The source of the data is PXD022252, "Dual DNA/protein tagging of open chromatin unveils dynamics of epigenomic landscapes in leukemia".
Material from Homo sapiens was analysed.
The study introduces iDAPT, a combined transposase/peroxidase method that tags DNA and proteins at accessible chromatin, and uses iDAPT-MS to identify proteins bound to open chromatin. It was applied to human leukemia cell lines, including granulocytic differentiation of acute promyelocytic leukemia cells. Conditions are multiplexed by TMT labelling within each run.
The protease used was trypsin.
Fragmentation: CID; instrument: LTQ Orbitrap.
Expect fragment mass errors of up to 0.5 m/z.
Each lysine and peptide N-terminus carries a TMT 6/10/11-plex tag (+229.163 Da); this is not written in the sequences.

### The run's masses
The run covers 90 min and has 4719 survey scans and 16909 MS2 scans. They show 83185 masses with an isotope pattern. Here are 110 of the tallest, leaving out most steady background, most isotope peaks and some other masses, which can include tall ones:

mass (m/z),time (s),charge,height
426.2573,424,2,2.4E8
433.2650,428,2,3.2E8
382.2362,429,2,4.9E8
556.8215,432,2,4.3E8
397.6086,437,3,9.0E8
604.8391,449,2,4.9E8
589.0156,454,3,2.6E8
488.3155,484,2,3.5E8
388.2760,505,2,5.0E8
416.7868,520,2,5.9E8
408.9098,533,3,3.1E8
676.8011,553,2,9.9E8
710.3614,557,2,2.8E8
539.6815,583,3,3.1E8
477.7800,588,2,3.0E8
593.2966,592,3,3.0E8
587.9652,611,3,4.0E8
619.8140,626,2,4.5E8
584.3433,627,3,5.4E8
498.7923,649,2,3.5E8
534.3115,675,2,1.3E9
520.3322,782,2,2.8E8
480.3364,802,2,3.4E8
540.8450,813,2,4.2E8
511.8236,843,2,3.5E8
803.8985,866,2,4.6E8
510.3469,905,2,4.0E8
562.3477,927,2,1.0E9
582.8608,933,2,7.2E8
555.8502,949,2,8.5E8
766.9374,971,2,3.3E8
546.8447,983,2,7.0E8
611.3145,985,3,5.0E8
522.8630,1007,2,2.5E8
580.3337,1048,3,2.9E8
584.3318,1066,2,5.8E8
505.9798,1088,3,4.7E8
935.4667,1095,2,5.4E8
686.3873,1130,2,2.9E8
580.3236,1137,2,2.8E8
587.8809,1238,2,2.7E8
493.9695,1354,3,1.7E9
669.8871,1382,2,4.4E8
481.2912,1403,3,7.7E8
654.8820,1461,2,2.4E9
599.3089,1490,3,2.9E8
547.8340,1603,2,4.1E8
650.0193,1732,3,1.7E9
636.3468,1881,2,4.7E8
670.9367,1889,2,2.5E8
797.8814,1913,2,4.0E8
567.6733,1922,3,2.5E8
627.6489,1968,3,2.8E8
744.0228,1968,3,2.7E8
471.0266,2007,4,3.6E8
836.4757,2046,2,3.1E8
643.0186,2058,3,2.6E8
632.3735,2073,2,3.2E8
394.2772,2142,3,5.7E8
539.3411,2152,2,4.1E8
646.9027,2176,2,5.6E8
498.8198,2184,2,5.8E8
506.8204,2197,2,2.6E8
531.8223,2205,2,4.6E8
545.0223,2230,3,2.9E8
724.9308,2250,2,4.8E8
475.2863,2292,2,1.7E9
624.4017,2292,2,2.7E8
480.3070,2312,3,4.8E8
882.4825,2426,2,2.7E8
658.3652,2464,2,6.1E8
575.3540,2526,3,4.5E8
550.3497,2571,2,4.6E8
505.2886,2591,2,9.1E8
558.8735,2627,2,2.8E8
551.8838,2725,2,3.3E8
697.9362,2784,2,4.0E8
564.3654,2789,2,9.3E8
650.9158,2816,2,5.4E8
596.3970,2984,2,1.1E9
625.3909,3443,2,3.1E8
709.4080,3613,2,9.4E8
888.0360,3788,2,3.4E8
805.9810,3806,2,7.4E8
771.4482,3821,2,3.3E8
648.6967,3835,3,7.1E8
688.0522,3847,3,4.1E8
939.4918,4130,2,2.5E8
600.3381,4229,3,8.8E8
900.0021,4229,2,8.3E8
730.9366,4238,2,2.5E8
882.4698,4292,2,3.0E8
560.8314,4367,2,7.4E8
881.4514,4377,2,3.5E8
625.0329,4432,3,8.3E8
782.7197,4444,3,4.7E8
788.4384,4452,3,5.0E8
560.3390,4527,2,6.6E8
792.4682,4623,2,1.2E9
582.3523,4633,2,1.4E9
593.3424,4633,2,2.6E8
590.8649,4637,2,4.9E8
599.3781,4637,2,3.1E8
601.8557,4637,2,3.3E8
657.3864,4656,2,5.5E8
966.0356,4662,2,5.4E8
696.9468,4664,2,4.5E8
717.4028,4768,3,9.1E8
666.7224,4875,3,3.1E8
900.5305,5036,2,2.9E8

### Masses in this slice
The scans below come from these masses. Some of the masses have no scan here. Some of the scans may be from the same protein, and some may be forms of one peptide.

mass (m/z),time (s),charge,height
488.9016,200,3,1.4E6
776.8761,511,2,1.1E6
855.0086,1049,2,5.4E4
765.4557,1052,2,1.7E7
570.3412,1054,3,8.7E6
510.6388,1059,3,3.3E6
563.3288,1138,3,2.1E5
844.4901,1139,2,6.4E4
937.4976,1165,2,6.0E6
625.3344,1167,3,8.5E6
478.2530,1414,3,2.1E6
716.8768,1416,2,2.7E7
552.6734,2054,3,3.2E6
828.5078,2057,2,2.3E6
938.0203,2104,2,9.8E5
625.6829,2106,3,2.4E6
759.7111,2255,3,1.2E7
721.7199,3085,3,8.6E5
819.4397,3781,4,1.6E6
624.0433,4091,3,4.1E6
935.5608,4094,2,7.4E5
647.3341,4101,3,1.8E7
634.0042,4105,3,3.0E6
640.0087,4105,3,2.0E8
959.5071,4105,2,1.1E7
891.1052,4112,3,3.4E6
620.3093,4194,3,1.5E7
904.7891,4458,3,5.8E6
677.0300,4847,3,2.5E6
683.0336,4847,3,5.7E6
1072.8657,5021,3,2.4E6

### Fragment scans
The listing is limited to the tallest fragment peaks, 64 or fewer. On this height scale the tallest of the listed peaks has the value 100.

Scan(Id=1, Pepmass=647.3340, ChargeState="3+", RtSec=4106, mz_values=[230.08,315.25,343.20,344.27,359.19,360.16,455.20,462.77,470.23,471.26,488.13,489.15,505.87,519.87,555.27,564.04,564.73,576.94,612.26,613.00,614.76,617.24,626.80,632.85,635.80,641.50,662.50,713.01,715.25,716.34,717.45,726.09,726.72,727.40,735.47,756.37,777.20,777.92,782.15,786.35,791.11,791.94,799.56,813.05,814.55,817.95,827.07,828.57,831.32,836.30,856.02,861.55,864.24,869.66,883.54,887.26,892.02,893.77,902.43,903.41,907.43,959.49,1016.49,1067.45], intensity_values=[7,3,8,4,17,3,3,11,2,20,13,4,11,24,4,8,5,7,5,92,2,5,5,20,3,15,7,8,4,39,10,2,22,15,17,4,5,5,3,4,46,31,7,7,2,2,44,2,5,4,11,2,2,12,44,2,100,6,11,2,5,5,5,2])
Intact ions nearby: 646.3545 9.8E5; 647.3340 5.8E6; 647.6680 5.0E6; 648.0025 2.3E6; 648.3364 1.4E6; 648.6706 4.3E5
Explained peaks:
359.19  y3+ +ALR
488.13  y4+ +E
617.24  y5+ +E
716.34  y6+ +V
831.32  y7+ +D
902.43  y8+ +A
735.47  y13++
799.56  y14++ +Q
343.20  b1+ +L
471.26  b2+ +Q
786.35  b5+ +PFA
519.87  b7++ +TE[Cation:Na]
555.27  b8++ +A
613.00  b9++ +D
791.11  b12++ +VEE
827.07  b13++ +A
883.54  b14++ +L
470.23  y4-H2O+
315.25  a1+
641.50  prec-H2O+++
360.16  y3+ iso1
489.15  y4+ iso1
717.45  y6+ iso1
903.41  y8+ iso1
Peptide call: LQPFATEADVEEALR and a sodium ion in place of a proton (+21.982 Da), position not fixed by the fragments (prob. 90%)

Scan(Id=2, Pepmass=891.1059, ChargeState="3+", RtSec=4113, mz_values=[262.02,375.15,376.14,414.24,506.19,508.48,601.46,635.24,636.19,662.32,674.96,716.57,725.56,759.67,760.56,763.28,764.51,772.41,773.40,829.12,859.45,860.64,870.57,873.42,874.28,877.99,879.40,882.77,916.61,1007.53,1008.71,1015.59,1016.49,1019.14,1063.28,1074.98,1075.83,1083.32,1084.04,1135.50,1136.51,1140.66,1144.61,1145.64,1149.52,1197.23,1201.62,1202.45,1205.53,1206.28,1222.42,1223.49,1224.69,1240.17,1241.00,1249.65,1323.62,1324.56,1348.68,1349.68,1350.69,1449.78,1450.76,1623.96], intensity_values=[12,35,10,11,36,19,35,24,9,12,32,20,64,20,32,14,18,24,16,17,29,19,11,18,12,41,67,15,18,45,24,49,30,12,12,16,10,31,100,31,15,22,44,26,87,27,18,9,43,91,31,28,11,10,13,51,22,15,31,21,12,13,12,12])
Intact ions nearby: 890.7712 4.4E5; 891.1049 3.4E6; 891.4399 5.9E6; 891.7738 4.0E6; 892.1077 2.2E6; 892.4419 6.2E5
Explained peaks:
262.02  y2+ +SR
375.15  y3+ +L
506.19  y4+ +M
635.24  y5+ +E
763.28  y6+ +Q
1135.50  y9+ +QED
1222.42  y10+ +S
1323.62  y11+ +T
662.32  y11++
764.51  y13++ +GF
829.12  y14++ +E
414.24  b2+ +AL
772.41  b6+
859.45  b7+ +S
916.61  b8+ +G
1015.59  b9+ +V
508.48  b9++
1144.61  b10+ +E
1201.62  b11+ +G
601.46  b11++
1348.68  b12+ +F
674.96  b12++
1449.78  b13+ +T
725.56  b13++
1019.14  b18++
1083.32  b19++ +E
1149.52  b20++ +M
1205.53  b21++ +L
716.57  b13-H2O++
1240.17  b22-H2O++
376.14  y3+ iso1
636.19  y5+ iso1
860.64  b7+ iso1
1016.49  b9+ iso1
1136.51  y9+ iso1
1145.64  b10+ iso1
1202.45  b11+ iso1
1223.49  y10+ iso1
1324.56  y11+ iso1
1349.68  b12+ iso1
1450.76  b13+ iso1
Peptide call: ALSGTLSGVEGFTSQEDQEMLSR (prob. 99%)

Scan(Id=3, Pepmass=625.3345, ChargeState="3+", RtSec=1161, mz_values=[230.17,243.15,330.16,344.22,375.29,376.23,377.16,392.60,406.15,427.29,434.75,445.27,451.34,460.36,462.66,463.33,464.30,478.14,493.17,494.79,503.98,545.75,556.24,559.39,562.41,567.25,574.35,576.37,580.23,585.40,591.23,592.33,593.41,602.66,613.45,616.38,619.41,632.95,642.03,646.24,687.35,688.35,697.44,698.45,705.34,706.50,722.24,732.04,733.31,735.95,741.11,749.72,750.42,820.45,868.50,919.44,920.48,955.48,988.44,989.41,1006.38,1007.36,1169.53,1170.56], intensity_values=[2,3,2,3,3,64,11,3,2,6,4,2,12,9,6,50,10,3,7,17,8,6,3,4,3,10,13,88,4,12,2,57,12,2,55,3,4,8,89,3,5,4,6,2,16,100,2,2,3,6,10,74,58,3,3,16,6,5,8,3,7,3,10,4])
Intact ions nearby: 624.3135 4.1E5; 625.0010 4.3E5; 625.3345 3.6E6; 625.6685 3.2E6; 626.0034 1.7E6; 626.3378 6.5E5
Explained peaks:
376.23  y1+ +K
463.33  y2+ +S
592.33  y3+ +E
868.50  y5+ +YL
434.75  y5++
955.48  y6+ +S
478.14  y6++
344.22  b1+ +N
559.39  b3+ +SQ
646.24  b4+ +S
733.31  b5+ +S
820.45  b6+ +S
919.44  b7+ +V
460.36  b7++
1006.38  b8+ +S
503.98  b8++
1169.53  b9+ +Y
585.40  b9++
642.03  b10++ +L
706.50  b11++ +E
749.72  b12++ +S
445.27  y2-H2O+
574.35  y3-H2O+
687.35  y4-H2O+
451.34  b7-H2O++
988.44  b8-H2O+
494.79  b8-H2O++
576.37  b9-H2O++
697.44  b11-H2O++
741.11  b12-H2O++
705.34  y4+ or a5+
377.16  y1+ iso1
464.30  y2+ iso1
593.41  y3+ iso1
920.48  b7+ iso1
1007.36  b8+ iso1
1170.56  b9+ iso1
Peptide call: NSQSSSVSYLESK (prob. 99%)

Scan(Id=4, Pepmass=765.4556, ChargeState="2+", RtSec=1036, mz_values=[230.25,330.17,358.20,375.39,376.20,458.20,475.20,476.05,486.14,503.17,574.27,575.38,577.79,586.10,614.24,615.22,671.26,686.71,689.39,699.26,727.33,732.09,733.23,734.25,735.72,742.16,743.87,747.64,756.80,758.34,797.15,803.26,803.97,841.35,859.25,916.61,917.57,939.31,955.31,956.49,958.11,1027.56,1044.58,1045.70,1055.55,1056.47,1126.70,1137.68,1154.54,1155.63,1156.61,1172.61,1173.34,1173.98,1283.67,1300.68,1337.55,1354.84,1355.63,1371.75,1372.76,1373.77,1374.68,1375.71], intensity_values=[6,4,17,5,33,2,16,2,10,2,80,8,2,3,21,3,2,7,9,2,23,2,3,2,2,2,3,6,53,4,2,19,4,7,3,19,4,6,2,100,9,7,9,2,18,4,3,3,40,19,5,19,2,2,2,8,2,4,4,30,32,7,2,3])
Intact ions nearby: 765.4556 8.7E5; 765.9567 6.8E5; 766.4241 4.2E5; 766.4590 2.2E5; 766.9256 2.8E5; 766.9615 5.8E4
Explained peaks:
376.20  y1+ +K
475.20  y2+ +V
574.27  y3+ +V
689.39  y4+ +D
803.26  y5+ +N
916.61  y6+ +L
1044.58  y7+ +Q
1172.61  y8+ +Q
358.20  b1+ +Q
486.14  b2+ +Q
614.24  b3+ +Q
727.33  b4+ +L
841.35  b5+ +N
956.49  b6+ +D
1055.55  b7+ +V
1154.54  b8+ +V
671.26  y4-H2O+
939.31  b6-NH3+
1137.68  b8-NH3+
330.17  a1+
699.26  a4+
756.80  prec-H2O++
476.05  y2+ iso1
575.38  y3+ iso1
615.22  b3+ iso1
917.57  y6+ iso1
1045.70  y7+ iso1
1056.47  b7+ iso1
1155.63  b8+ iso1
Peptide call: QQQLNDVVK (prob. 99%)

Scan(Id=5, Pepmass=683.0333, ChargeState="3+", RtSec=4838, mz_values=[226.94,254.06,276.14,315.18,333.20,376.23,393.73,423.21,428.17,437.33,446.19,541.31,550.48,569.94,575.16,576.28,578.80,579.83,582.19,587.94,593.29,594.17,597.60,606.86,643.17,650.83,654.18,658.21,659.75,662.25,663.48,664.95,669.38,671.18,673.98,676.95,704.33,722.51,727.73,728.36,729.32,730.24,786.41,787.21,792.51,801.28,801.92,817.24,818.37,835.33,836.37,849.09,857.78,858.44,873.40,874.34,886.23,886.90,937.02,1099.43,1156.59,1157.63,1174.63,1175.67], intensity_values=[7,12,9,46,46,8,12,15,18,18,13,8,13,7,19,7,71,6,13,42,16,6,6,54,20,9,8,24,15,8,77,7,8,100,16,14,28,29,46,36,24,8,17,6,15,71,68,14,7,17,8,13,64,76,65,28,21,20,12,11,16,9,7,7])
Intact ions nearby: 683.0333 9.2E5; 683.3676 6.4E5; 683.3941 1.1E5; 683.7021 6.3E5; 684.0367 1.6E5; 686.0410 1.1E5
Explained peaks:
276.14  y2+ +TR
333.20  y3+ +G
446.19  y4+ +L
593.29  y5+ +F
722.51  y6+ +E
835.33  y7+ +L
1174.63  y10+ +PEL
587.94  y10++
659.75  y12++ +GS
658.21  b4+
786.41  b6+ +AG
873.40  b7+ +S
1099.43  b9+ +PE
550.48  b9++
606.86  b10++ +L
663.48  b11++ +L
727.73  b12++ +E
801.28  b13++ +F
858.44  b14++ +L
886.90  b15++ +G
937.02  b16++ +T
428.17  y4-H2O+
704.33  y6-H2O+
650.83  y12-H2O++
541.31  b9-H2O++
792.51  b13-H2O++
849.09  b14-H2O++
676.95  prec-H2O+++
594.17  y5+ iso1
836.37  y7+ iso1
874.34  b7+ iso1
Peptide call: DAELAGSPELLEFLGTR (prob. 99%)

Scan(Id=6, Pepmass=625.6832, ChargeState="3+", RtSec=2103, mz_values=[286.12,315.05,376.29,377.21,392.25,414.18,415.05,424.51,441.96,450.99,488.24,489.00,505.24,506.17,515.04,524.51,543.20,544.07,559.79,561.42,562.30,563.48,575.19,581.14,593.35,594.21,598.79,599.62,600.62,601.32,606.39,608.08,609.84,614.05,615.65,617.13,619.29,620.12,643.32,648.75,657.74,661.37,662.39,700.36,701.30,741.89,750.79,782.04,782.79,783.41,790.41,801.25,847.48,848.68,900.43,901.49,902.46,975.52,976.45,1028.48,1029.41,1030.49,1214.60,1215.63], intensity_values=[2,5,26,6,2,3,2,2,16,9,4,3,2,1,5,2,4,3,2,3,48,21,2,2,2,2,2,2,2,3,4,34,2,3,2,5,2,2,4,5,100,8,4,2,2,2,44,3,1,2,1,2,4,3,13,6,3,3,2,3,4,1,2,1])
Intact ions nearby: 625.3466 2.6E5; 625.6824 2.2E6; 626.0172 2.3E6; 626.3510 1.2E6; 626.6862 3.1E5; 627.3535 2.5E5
Explained peaks:
376.29  y1+ +K
562.30  y2+ +W
661.37  y3+ +V
847.48  y5+ +GE
975.52  y6+ +Q
488.24  y6++
801.25  b6+
900.43  b7+ +V
450.99  b7++
1028.48  b8+ +Q
543.20  b9++ +G
1214.60  b10+ +E
608.08  b10++
657.74  b11++ +V
750.79  b12++ +W
441.96  b7-H2O++
598.79  b10-H2O++
377.21  y1+ iso1
563.48  y2+ iso1
662.39  y3+ iso1
901.49  b7+ iso1
976.45  y6+ iso1
1215.63  b10+ iso1
Peptide call: VADGQTVQGEVWK (prob. 99%)

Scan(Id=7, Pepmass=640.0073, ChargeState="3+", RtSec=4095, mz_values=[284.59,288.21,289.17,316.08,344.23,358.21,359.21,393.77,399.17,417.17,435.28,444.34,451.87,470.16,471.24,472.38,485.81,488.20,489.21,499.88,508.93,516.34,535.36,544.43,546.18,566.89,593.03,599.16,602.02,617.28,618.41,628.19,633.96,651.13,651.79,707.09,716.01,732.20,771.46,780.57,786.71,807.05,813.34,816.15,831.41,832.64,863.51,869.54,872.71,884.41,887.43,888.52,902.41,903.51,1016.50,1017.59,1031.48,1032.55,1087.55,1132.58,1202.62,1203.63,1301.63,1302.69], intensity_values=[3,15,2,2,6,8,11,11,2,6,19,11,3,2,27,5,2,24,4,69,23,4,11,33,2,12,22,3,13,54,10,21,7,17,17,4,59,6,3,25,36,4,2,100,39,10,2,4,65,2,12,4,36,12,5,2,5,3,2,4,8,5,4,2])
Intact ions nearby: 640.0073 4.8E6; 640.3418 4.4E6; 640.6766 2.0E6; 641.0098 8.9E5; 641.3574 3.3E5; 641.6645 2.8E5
Relative to scan 1, the neutral mass is about 21.98 Da lighter. The peaks in common include scan 1's b2+, y3+, y4+, y5+, y7+ and y8+. Moved by the same mass, divided by the ion's charge: that scan's b7++ to 508.93, b8++ to 544.43, b9++ to 602.02, b12++ to 780.57, b13++ to 816.15.
Explained peaks:
288.21  y2+ +LR
359.21  y3+ +A
488.20  y4+ +E
617.28  y5+ +E
831.41  y7+ +DV
902.41  y8+ +A
451.87  y8++
1031.48  y9+ +E
516.34  y9++
1132.58  y10+ +T
566.89  y10++
471.24  b2+ +LQ
358.21  b4++ +PF
393.77  b5++ +A
887.43  b6+ +T
444.34  b6++
1016.50  b7+ +E
508.93  b7++
1087.55  b8+ +A
544.43  b8++
1202.62  b9+ +D
602.02  b9++
1301.63  b10+ +V
651.13  b10++
716.01  b11++ +E
780.57  b12++ +E
816.15  b13++ +A
872.71  b14++ +L
470.16  y4-H2O+
813.34  y7-H2O+
884.41  y8-H2O+
869.54  b6-H2O+
499.88  b7-H2O++
535.36  b8-H2O++
771.46  b12-H2O++
807.05  b13-H2O++
863.51  b14-H2O++
472.38  b2+ iso1
489.21  y4+ iso1
618.41  y5+ iso1
888.52  b6+ iso1
903.51  y8+ iso1
1017.59  b7+ iso1
1032.55  y9+ iso1
1302.69  b10+ iso1
Peptide call: LQPFATEADVEEALR (prob. 99%)

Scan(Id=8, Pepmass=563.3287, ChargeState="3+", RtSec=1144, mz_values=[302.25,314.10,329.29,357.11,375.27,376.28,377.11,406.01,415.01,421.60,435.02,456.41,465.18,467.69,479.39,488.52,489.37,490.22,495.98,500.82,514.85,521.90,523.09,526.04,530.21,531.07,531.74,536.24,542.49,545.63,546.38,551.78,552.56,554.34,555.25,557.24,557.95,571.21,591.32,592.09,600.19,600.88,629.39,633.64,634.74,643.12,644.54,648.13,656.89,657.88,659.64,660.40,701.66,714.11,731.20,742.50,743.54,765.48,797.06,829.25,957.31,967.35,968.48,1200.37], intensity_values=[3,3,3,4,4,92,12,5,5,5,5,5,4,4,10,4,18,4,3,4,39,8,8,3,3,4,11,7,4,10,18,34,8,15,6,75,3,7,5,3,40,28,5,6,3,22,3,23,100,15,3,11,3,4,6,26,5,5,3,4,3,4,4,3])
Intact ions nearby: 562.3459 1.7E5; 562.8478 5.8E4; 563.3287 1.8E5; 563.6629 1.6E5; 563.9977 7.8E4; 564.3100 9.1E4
Explained peaks:
376.28  y1+ +K
489.37  y2+ +I
546.38  y3+ +G
660.40  y4+ +N
629.39  b4+
742.50  b5+ +L
479.39  b7++ +SQ
514.85  b8++ +A
600.19  b10++ +NG
656.89  b11++ +I
591.32  b10-H2O++
648.13  b11-H2O++
557.24  prec-H2O+++
377.11  y1+ iso1
490.22  y2+ iso1
743.54  b5+ iso1
Peptide call: EQAALSQANGIK (prob. 99%)

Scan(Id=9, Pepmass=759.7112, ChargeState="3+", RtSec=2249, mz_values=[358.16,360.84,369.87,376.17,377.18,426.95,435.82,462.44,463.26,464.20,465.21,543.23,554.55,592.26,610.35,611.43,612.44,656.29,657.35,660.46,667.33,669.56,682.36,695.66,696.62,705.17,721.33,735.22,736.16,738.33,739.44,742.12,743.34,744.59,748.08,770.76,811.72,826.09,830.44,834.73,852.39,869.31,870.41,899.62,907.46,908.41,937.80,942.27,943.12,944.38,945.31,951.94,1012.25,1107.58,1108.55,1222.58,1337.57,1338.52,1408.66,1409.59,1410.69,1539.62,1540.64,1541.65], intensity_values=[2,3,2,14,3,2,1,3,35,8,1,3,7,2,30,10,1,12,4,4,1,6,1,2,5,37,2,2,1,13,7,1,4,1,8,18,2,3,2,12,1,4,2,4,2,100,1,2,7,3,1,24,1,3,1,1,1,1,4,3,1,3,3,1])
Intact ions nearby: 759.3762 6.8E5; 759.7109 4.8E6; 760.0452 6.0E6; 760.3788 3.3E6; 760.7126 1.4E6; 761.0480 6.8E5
Explained peaks:
376.17  y1+ +K
463.26  y2+ +S
610.35  y3+ +F
738.33  y4+ +Q
369.87  y4++
869.31  y5+ +M
543.23  b3+ +QGQ
656.29  b4+ +I
743.34  b5+ +S
944.38  b7+ +SN
1107.58  b8+ +Y
1337.57  b10+ +DD
1408.66  b11+ +A
705.17  b11++
1539.62  b12+ +M
770.76  b12++
834.73  b13++ +Q
908.41  b14++ +F
592.26  y3-H2O+
660.46  b10-H2O++
377.18  y1+ iso1
464.20  y2+ iso1
611.43  y3+ iso1
657.35  b4+ iso1
739.44  y4+ iso1
870.41  y5+ iso1
945.31  b7+ iso1
1108.55  b8+ iso1
1338.52  b10+ iso1
1409.59  b11+ iso1
1540.64  b12+ iso1
Peptide call: QGQISSNYDDAMQFSK (prob. 99%)

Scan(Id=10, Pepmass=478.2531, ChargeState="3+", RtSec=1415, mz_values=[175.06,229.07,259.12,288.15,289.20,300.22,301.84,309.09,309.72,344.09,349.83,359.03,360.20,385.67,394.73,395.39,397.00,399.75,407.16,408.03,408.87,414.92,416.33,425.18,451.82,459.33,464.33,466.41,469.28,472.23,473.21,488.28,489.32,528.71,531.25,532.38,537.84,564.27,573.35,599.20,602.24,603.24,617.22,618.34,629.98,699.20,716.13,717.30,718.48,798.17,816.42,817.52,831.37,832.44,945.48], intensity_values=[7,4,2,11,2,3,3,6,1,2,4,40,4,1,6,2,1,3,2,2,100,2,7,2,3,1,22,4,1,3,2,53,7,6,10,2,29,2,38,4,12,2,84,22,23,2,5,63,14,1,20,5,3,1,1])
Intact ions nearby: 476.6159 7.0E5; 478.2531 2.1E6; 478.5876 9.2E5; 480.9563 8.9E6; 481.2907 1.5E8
Compared with scan 7, the neutral mass is about 485.26 Da lighter. Recurring here: that scan's y2+, y4+, y5+, y7+ and y8++. Moved by the same mass, divided by the ion's charge: scan 7's b7+ to 531.25 (b3+ here), b8+ to 602.24 (b4+ here), b9+ to 717.30 (b5+ here), b10+ to 816.42 (b6+ here), b10++ to 408.87 (b6++ here).
Explained peaks:
175.06  y1+ +R
288.15  y2+ +L
488.28  y4+ +EA
617.22  y5+ +E
309.09  y5++
831.37  y7+ +DV
416.33  y7++
451.82  y8++ +A
531.25  b3+ +ATE
602.24  b4+ +A
717.30  b5+ +D
816.42  b6+ +V
408.87  b6++
537.84  b8++ +EE
573.35  b9++ +A
629.98  b10++ +L
300.22  y5-H2O++
407.16  y7-H2O++
399.75  b6-H2O++
464.33  b7-H2O++
528.71  b8-H2O++
472.23  prec-H2O+++
489.32  y4+ iso1
532.38  b3+ iso1
603.24  b4+ iso1
618.34  y5+ iso1
718.48  b5+ iso1
817.52  b6+ iso1
832.44  y7+ iso1
Peptide call: ATEADVEEALR (prob. 99%)

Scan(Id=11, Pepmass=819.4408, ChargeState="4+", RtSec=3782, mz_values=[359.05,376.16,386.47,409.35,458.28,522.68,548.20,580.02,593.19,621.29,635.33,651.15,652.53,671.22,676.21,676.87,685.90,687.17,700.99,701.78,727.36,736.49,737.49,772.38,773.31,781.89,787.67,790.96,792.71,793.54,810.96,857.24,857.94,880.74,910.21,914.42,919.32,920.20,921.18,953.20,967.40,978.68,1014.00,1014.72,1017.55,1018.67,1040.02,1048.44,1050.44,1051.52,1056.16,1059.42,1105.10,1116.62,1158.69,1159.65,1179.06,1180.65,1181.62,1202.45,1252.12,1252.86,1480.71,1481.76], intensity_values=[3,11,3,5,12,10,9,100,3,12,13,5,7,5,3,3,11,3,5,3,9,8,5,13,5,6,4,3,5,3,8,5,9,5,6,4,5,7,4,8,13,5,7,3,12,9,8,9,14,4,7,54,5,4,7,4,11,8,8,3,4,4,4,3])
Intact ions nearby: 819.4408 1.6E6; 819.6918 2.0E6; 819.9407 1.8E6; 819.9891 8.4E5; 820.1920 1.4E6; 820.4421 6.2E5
Explained peaks:
376.16  y1+ +K
548.20  y3+ +GD
635.33  y4+ +S
772.38  y5+ +H
919.32  y6+ +F
1048.44  y7+ +E
953.20  y15++
1059.42  y17++ +PD
1116.62  y18++ +D
409.35  b3++ +KTE
522.68  b5++ +IL
1158.69  b6+ +D
580.02  b6++
685.90  b8++ +PD
736.49  b9++ +T
857.94  b11++ +LE
914.42  b12++ +N
978.68  b13++ +Q
1014.00  b14++ +A
1179.06  b17++ +TVE
1252.12  b18++ +F
967.40  b22+++
727.36  b9-H2O++
1105.10  b16-H2O++
1050.44  y17-NH3++ or y17-H2O++
773.31  y5+ iso1
1159.65  b6+ iso1
Peptide call: KTEILDPDTLENQATVEFHSGDK (prob. 99%)

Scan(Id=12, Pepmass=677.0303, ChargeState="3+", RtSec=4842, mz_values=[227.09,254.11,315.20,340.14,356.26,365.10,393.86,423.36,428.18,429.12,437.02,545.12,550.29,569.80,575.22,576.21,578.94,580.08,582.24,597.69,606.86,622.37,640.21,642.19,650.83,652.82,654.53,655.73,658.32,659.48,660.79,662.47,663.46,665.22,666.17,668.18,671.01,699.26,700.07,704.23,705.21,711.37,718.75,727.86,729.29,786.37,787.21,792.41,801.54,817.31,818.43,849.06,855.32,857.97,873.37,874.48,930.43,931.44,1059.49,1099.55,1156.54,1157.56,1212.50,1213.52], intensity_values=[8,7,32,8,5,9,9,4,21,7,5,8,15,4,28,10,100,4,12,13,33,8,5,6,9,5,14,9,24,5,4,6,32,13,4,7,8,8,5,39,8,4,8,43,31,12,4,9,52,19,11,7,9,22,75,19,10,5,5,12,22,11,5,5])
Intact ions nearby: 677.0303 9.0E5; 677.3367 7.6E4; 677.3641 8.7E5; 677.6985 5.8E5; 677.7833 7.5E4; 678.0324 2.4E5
Relative to scan 5, this peptide measures about 18.01 Da lighter. The peaks in common include that scan's b7+, b9+, b9++, b10++, b11++, b12++, b13++ and b14++. Moved by the same mass: scan 5's y3+ to 315.20, y4+ to 428.18, y5+ to 575.22, y6+ to 704.23, y7+ to 817.31.
Explained peaks:
315.20  y3+ +GT[Dehydrated]R
428.18  y4+ +L
575.22  y5+ +F
704.23  y6+ +E
817.31  y7+ +L
930.43  y8+ +L
1059.49  y9+ +E
1156.54  y10+ +P
578.94  y10++
622.37  y11++ +S
650.83  y12++ +G
545.12  b3+ +DAE
658.32  b4+ +L
729.29  b5+ +A
365.10  b5++
786.37  b6+ +G
393.86  b6++
873.37  b7+ +S
1099.55  b9+ +PE
550.29  b9++
1212.50  b10+ +L
606.86  b10++
663.46  b11++ +L
727.86  b12++ +E
801.54  b13++ +F
857.97  b14++ +L
569.80  y10-H2O++
640.21  b4-H2O+
711.37  b5-H2O+
855.32  b7-H2O+
597.69  b10-H2O++
654.53  b11-H2O++
792.41  b13-H2O++
849.06  b14-H2O++
671.01  prec-H2O+++
429.12  y4+ iso1
576.21  y5+ iso1
659.48  b4+ iso1
705.21  y6+ iso1
787.21  b6+ iso1
818.43  y7+ iso1
874.48  b7+ iso1
931.44  y8+ iso1
1157.56  y10+ iso1
1213.52  b10+ iso1
Peptide call: DAELAGSPELLEFLGT[Dehydrated]R (prob. 85%)

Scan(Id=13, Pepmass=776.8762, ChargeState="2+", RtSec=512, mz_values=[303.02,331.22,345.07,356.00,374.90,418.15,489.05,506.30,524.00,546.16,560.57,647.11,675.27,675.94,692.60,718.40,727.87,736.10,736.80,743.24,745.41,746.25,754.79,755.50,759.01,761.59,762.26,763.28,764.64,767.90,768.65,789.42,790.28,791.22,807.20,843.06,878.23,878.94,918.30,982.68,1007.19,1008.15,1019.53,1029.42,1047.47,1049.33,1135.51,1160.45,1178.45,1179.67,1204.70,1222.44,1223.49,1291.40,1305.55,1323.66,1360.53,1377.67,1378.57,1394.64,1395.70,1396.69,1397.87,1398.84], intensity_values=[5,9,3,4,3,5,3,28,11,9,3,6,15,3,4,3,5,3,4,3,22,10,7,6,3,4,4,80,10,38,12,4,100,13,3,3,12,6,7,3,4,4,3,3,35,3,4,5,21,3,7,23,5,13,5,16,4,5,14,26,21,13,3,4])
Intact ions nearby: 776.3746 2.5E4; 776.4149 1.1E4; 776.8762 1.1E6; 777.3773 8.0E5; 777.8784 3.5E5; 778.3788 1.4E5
Against scan 2, this peptide measures about 1118.56 Da lighter. Shared peaks include that scan's y4+, y6+, y9+ and y10+. Moved by the same mass: scan 2's b13+ to 331.22 (b1+ here).
Explained peaks:
506.30  y4+
763.28  y6+ +QE
878.23  y7+ +D
1135.51  y9+ +QE
1222.44  y10+ +S
331.22  b1+ +T
418.15  b2+ +S
546.16  b3+ +Q
675.27  b4+ +E
790.28  b5+ +D
918.30  b6+ +Q
1047.47  b7+ +E
1178.45  b8+ +M
1291.40  b9+ +L
1378.57  b10+ +S
1029.42  b7-H2O+
1160.45  b8-H2O+
1360.53  b10-H2O+
762.26  a5+
767.90  prec-H2O++
791.22  b5+ iso1
1223.49  y10+ iso1
Peptide call: TSQEDQEMLSR (prob. 99%)

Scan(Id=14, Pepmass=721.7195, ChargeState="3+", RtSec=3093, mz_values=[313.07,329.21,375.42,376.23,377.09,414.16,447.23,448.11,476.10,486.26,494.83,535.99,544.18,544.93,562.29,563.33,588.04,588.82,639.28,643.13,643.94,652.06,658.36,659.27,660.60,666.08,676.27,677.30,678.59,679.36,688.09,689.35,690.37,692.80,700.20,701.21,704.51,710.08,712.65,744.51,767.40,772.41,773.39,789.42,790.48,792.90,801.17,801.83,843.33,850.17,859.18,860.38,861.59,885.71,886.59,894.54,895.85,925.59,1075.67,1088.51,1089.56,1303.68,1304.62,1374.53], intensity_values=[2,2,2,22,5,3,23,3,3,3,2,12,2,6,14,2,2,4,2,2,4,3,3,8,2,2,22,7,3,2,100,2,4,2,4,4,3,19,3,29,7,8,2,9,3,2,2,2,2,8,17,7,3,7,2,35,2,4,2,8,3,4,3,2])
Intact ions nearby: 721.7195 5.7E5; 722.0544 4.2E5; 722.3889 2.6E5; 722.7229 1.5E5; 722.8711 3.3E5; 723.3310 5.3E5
Explained peaks:
376.23  y1+ +K
447.23  y2+ +A
562.29  y3+ +D
676.27  y4+ +N
789.42  y5+ +L
1075.67  y8+ +SQA
329.21  b1+ +V
639.28  b3+ +FY
767.40  b4+ +Q
925.59  b6+ +GT
1088.51  b7+ +Y
544.93  b7++
1303.68  b9+ +SQ
1374.53  b10+ +A
688.09  b10++
744.51  b11++ +L
859.18  b13++ +ND
894.54  b14++ +A
658.36  y4-H2O+
659.27  y4-NH3+
772.41  y5-NH3+
535.99  b7-H2O++
850.17  b13-H2O++
377.09  y1+ iso1
448.11  y2+ iso1
563.33  y3+ iso1
677.30  y4+ iso1
773.39  y5-NH3+ iso1
790.48  y5+ iso1
1089.56  b7+ iso1
1304.62  b9+ iso1
Peptide call: VFYQGTYSQALNDAK (prob. 99%)

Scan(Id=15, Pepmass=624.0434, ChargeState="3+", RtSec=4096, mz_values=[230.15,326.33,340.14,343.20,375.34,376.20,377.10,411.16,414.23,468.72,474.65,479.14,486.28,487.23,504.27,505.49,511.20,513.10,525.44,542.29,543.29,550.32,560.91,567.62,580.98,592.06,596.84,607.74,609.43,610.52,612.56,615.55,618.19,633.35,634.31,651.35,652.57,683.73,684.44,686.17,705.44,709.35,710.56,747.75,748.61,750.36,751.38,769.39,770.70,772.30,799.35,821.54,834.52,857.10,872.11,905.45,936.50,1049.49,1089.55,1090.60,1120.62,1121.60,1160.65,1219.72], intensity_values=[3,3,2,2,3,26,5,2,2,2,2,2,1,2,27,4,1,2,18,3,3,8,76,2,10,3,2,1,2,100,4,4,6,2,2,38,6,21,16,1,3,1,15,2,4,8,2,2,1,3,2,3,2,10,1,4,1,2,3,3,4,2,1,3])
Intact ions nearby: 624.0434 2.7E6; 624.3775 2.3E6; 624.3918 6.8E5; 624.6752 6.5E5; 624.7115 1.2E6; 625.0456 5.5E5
Explained peaks:
376.20  y1+ +K
504.27  y2+ +Q
651.35  y3+ +F
326.33  y3++
750.36  y4+ +V
821.54  y5+ +A
1160.65  y8+ +PEL
580.98  y8++
343.20  b1+ +L
414.23  b2+ +A
542.29  b3+ +Q
710.56  b5+ +PA
936.50  b7+ +PE
468.72  b7++
525.44  b8++ +L
1120.62  b9+ +A
560.91  b9++
1219.72  b10+ +V
610.52  b10++
683.73  b11++ +F
487.23  y2-NH3+
634.31  y3-NH3+
377.10  y1+ iso1
751.38  y4+ iso1
1121.60  b9+ iso1
Peptide call: LAQPAPELAVFQK (prob. 99%)

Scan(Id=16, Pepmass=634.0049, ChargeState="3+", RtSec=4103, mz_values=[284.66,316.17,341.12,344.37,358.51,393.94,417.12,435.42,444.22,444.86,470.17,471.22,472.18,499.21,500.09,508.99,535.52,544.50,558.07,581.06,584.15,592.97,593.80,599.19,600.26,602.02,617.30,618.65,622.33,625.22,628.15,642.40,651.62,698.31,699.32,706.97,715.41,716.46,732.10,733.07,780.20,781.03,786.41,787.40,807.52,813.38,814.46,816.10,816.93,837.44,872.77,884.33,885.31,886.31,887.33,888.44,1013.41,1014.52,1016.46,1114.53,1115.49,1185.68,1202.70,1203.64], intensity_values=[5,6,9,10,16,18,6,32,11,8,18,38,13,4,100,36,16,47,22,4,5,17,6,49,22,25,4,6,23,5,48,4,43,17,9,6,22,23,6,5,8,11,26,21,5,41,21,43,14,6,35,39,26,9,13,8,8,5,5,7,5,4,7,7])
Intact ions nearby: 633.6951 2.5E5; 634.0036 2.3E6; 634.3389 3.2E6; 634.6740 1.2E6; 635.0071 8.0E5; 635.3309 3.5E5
Explained peaks: no ion series assigned
Peptide call: no confident match

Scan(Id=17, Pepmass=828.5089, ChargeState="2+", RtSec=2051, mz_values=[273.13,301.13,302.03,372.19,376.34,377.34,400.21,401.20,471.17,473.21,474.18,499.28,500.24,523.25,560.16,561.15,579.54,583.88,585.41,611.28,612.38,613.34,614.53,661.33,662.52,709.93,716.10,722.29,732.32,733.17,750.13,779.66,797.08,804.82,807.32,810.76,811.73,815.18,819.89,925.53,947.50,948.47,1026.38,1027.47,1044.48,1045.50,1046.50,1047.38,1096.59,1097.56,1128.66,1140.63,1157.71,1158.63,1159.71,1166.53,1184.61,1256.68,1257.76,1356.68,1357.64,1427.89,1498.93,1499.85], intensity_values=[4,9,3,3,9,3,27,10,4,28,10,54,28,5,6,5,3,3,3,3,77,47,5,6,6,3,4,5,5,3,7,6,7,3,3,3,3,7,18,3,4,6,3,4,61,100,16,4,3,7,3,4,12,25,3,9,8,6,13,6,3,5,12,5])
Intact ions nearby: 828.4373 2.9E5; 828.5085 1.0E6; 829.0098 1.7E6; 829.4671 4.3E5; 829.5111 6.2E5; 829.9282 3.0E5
Explained peaks:
376.34  y1+ +K
473.21  y2+ +P
560.16  y3+ +S
661.33  y4+ +T
732.32  y5+ +A
947.50  y8+ +GGT
1044.48  y9+ +P
1157.71  y10+ +L
1256.68  y11+ +V
301.13  b1+ +A
400.21  b2+ +V
499.28  b3+ +V
612.38  b4+ +L
1096.59  b10+
1027.47  y9-NH3+
1140.63  y10-NH3+
273.13  a1+
372.19  a2+
401.20  b2+ iso1
474.18  y2+ iso1
733.17  y5+ iso1
Peptide call: AVVLPGGTATSPK (prob. 99%)

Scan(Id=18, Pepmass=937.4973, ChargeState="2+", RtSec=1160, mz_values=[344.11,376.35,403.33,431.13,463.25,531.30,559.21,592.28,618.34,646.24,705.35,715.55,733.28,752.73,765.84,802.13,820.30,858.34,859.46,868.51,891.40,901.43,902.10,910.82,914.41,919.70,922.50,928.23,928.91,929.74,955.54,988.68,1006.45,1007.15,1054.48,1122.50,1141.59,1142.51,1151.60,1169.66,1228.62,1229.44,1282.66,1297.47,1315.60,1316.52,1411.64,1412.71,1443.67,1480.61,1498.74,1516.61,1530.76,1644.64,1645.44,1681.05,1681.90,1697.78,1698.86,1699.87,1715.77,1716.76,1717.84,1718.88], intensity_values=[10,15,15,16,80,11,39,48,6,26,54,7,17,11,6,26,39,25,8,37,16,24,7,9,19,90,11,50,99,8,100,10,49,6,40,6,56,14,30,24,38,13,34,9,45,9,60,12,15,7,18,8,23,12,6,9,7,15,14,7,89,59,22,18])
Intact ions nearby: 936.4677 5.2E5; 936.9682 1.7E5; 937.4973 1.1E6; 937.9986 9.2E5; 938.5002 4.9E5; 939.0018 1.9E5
The same neutral mass as scan 3, at another charge and at about the same time. Shared peaks include that scan's b6+, b8+, b9+, y1+, y2+, y3+, y5+ and y6+.
Explained peaks:
376.35  y1+ +K
463.25  y2+ +S
592.28  y3+ +E
705.35  y4+ +L
868.51  y5+ +Y
955.54  y6+ +S
1054.48  y7+ +V
1141.59  y8+ +S
1228.62  y9+ +S
1315.60  y10+ +S
1443.67  y11+ +Q
1530.76  y12+ +S
765.84  y12++
344.11  b1+ +N
431.13  b2+ +S
559.21  b3+ +Q
646.24  b4+ +S
733.28  b5+ +S
820.30  b6+ +S
1006.45  b8+ +VS
1169.66  b9+ +Y
1282.66  b10+ +L
1411.64  b11+ +E
1498.74  b12+ +S
901.43  b7-H2O+
1151.60  b9-H2O+
1480.61  b12-H2O+
403.33  a2+
531.30  a3+
618.34  a4+
891.40  a7+
928.91  prec-H2O++
1142.51  y8+ iso1
1229.44  y9+ iso1
1316.52  y10+ iso1
1412.71  b11+ iso1
Peptide call: NSQSSSVSYLESK (prob. 99%)

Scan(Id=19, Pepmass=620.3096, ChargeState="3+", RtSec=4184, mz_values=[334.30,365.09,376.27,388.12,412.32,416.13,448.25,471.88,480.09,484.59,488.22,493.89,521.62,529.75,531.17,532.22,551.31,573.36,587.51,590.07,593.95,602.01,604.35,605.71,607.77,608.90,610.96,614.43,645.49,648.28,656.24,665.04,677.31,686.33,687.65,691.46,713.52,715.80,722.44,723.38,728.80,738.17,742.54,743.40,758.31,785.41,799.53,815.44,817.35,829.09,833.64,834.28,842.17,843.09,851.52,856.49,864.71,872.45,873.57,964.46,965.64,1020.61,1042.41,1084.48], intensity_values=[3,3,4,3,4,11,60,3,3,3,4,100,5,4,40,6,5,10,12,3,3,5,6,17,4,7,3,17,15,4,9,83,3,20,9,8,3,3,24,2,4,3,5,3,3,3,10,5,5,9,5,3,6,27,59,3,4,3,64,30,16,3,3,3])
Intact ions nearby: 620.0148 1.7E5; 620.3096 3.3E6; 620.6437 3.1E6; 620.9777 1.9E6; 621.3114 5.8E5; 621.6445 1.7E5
Explained peaks:
488.22  y4+
686.33  y6+ +PT
817.35  y7+ +M
964.46  y8+ +F
551.31  y9++ +D[Cation:Na]
607.77  y10++ +I
665.04  y11++ +N
722.44  y12++ +D
416.13  b2+ +GE
531.17  b3+ +D
758.31  b5+ +NI
448.25  b6++ +D[Cation:Na]
1042.41  b7+ +F
521.62  b7++
587.51  b8++ +M
799.53  b12++
843.09  b13++ +S
1084.48  y9-NH3+
388.12  a2+
656.24  y11-NH3++ or y11-H2O++
614.43  prec-H2O+++
532.22  b3+ iso1
965.64  y8+ iso1
Peptide call: GEDNIDFMPTILSR with a sodium ion in place of a proton (+21.982 Da); the site is not settled (prob. 90%)

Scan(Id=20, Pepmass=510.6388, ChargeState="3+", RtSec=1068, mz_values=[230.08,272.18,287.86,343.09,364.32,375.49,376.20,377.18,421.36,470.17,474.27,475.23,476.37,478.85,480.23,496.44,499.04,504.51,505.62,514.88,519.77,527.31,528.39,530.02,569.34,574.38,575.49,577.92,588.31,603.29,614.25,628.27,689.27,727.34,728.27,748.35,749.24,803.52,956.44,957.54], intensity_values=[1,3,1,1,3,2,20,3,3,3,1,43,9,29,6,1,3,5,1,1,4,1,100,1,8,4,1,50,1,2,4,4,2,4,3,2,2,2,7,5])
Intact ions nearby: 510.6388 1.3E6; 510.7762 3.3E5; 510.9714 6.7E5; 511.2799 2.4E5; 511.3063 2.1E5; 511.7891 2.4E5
The same neutral mass as scan 4, at another charge. Shared peaks include that scan's b3+, b4+, b6+, y1+, y2+, y3+ and y5+.
Explained peaks:
376.20  y1+ +K
475.23  y2+ +V
574.38  y3+ +V
803.52  y5+ +ND
614.25  b3+ +QQQ
727.34  b4+ +L
364.32  b4++
421.36  b5++ +N
956.44  b6+ +D
478.85  b6++
528.39  b7++ +V
577.92  b8++ +V
377.18  y1+ iso1
476.37  y2+ iso1
575.49  y3+ iso1
957.54  b6+ iso1
Peptide call: QQQLNDVVK (prob. 99%)

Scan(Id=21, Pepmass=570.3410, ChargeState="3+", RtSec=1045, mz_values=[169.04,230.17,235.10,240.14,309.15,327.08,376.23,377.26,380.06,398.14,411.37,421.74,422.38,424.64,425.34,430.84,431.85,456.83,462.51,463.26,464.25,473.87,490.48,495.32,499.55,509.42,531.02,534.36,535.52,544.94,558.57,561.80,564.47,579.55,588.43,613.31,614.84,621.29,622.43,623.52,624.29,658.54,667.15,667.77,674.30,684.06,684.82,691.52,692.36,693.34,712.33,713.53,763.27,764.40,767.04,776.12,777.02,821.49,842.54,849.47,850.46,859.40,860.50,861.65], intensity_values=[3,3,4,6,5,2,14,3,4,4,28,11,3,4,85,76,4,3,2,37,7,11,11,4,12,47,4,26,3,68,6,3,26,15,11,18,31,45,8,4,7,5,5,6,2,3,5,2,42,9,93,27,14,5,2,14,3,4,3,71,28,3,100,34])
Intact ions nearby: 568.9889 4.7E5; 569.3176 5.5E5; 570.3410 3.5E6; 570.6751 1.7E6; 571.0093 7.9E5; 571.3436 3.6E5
Explained peaks:
376.23  y1+ +K
463.26  y2+ +S
534.36  y3+ +A
621.29  y4+ +S
692.36  y5+ +A
763.27  y6+ +A
860.50  y7+ +P
430.84  y7++
499.55  y8++ +H
613.31  b4+
849.47  b6+ +VH
425.34  b6++
473.87  b7++ +P
509.42  b8++ +A
544.94  b9++ +A
588.43  b10++ +S
421.74  y7-H2O++
490.48  y8-H2O++
579.55  b10-H2O++
614.84  b11-H2O++
712.33  b5+ or y12++
564.47  prec-H2O+++
377.26  y1+ iso1
464.25  y2+ iso1
535.52  y3+ iso1
622.43  y4+ iso1
693.34  y5+ iso1
764.40  y6+ iso1
850.46  b6+ iso1
861.65  y7+ iso1
Peptide call: GVLNVHPAASASK (prob. 99%)

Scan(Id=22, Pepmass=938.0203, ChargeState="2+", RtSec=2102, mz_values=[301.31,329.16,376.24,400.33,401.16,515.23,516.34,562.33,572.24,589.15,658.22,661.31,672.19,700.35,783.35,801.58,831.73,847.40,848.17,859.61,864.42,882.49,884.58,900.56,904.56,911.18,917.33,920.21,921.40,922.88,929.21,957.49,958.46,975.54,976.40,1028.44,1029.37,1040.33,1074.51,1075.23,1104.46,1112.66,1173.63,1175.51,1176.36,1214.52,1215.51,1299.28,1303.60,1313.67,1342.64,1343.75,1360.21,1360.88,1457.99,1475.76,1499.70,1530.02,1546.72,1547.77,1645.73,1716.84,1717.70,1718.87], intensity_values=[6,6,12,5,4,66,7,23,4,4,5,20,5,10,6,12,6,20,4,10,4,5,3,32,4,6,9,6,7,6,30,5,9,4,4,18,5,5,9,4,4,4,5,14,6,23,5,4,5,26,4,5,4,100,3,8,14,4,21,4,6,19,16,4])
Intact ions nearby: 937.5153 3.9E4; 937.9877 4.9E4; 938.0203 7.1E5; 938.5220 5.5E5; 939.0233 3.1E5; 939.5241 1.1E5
The same neutral mass as scan 6, in a different charge state and at about the same time. The peaks in common include that scan's b7+, b8+, b10+, y1+, y2+, y3+, y5+ and y6+.
Explained peaks:
376.24  y1+ +K
562.33  y2+ +W
661.31  y3+ +V
847.40  y5+ +GE
975.54  y6+ +Q
1074.51  y7+ +V
1175.51  y8+ +T
1303.60  y9+ +Q
1360.88  y10+ +G
1475.76  y11+ +D
1546.72  y12+ +A
329.16  b1+ +V
400.33  b2+ +A
515.23  b3+ +D
572.24  b4+ +G
700.35  b5+ +Q
900.56  b7+ +TV
1028.44  b8+ +Q
1214.52  b10+ +GE
1313.67  b11+ +V
1499.70  b12+ +W
957.49  y6-H2O+
958.46  y6-NH3+
1342.64  y10-H2O+
1343.75  y10-NH3+
783.35  b6-H2O+
882.49  b7-H2O+
301.31  a1+
929.21  prec-H2O++
516.34  b3+ iso1
1029.37  b8+ iso1
1176.36  y8+ iso1
1215.51  b10+ iso1
1547.77  y12+ iso1
Peptide call: VADGQTVQGEVWK (prob. 99%)

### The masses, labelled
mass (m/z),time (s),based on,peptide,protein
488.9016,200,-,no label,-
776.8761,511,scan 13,TSQEDQEMLSR,MCM5
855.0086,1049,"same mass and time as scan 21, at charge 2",GVLNVHPAASASK,PHF3
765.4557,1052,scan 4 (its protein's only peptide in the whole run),QQQLNDVVK,COIL (rests on one peptide)
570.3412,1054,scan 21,GVLNVHPAASASK,PHF3
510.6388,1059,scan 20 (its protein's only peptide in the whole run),QQQLNDVVK,COIL (rests on one peptide)
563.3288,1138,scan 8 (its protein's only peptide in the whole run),EQAALSQANGIK,TRIM16L (or a close relative) (rests on one peptide)
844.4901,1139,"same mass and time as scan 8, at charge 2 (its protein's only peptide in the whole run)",EQAALSQANGIK,TRIM16L (or a close relative) (rests on one peptide)
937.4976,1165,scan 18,NSQSSSVSYLESK,PHF3
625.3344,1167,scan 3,NSQSSSVSYLESK,PHF3
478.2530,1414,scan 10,ATEADVEEALR,MCM5
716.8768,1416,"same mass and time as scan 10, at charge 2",ATEADVEEALR,MCM5
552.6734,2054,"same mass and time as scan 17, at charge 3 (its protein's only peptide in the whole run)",AVVLPGGTATSPK,ZNF687 (rests on one peptide)
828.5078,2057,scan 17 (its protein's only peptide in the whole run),AVVLPGGTATSPK,ZNF687 (rests on one peptide)
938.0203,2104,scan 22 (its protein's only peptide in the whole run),VADGQTVQGEVWK,TARS3 (rests on one peptide)
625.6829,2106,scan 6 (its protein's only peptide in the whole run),VADGQTVQGEVWK,TARS3 (rests on one peptide)
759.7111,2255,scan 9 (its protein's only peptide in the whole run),QGQISSNYDDAMQFSK,ZNF281 (rests on one peptide)
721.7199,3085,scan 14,VFYQGTYSQALNDAK,FAF2
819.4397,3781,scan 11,KTEILDPDTLENQATVEFHSGDK,PHF3
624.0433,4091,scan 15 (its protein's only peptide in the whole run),LAQPAPELAVFQK,OFD1 (rests on one peptide)
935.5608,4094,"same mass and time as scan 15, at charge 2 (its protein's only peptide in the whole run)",LAQPAPELAVFQK,OFD1 (rests on one peptide)
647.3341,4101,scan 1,"LQPFATEADVEEALR, carrying a sodium ion in place of a proton (+21.982 Da) at an undetermined site",MCM5
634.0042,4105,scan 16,no label,-
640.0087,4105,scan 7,LQPFATEADVEEALR,MCM5
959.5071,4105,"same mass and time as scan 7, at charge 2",LQPFATEADVEEALR,MCM5
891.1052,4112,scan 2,ALSGTLSGVEGFTSQEDQEMLSR,MCM5
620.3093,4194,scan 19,"GEDNIDFMPTILSR, carrying a sodium ion in place of a proton (+21.982 Da) at an undetermined site",MCM5
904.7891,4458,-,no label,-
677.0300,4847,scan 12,DAELAGSPELLEFLGT[Dehydrated]R,HS1BP3
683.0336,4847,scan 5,DAELAGSPELLEFLGTR,HS1BP3
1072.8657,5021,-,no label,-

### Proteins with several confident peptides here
- Scans 1, 2, 7, 10, 13 and 19: 5 peptides of DNA replication licensing factor MCM5 (MCM5, P33992). These scans cover residues 500-513, 628-642 and 652-674 of its 734 residues.
- Scans 3, 11, 18 and 21: 3 peptides of PHD finger protein 3 (PHF3, Q92576). These scans cover residues 472-484, 776-798 and 909-921 of its 2039 residues.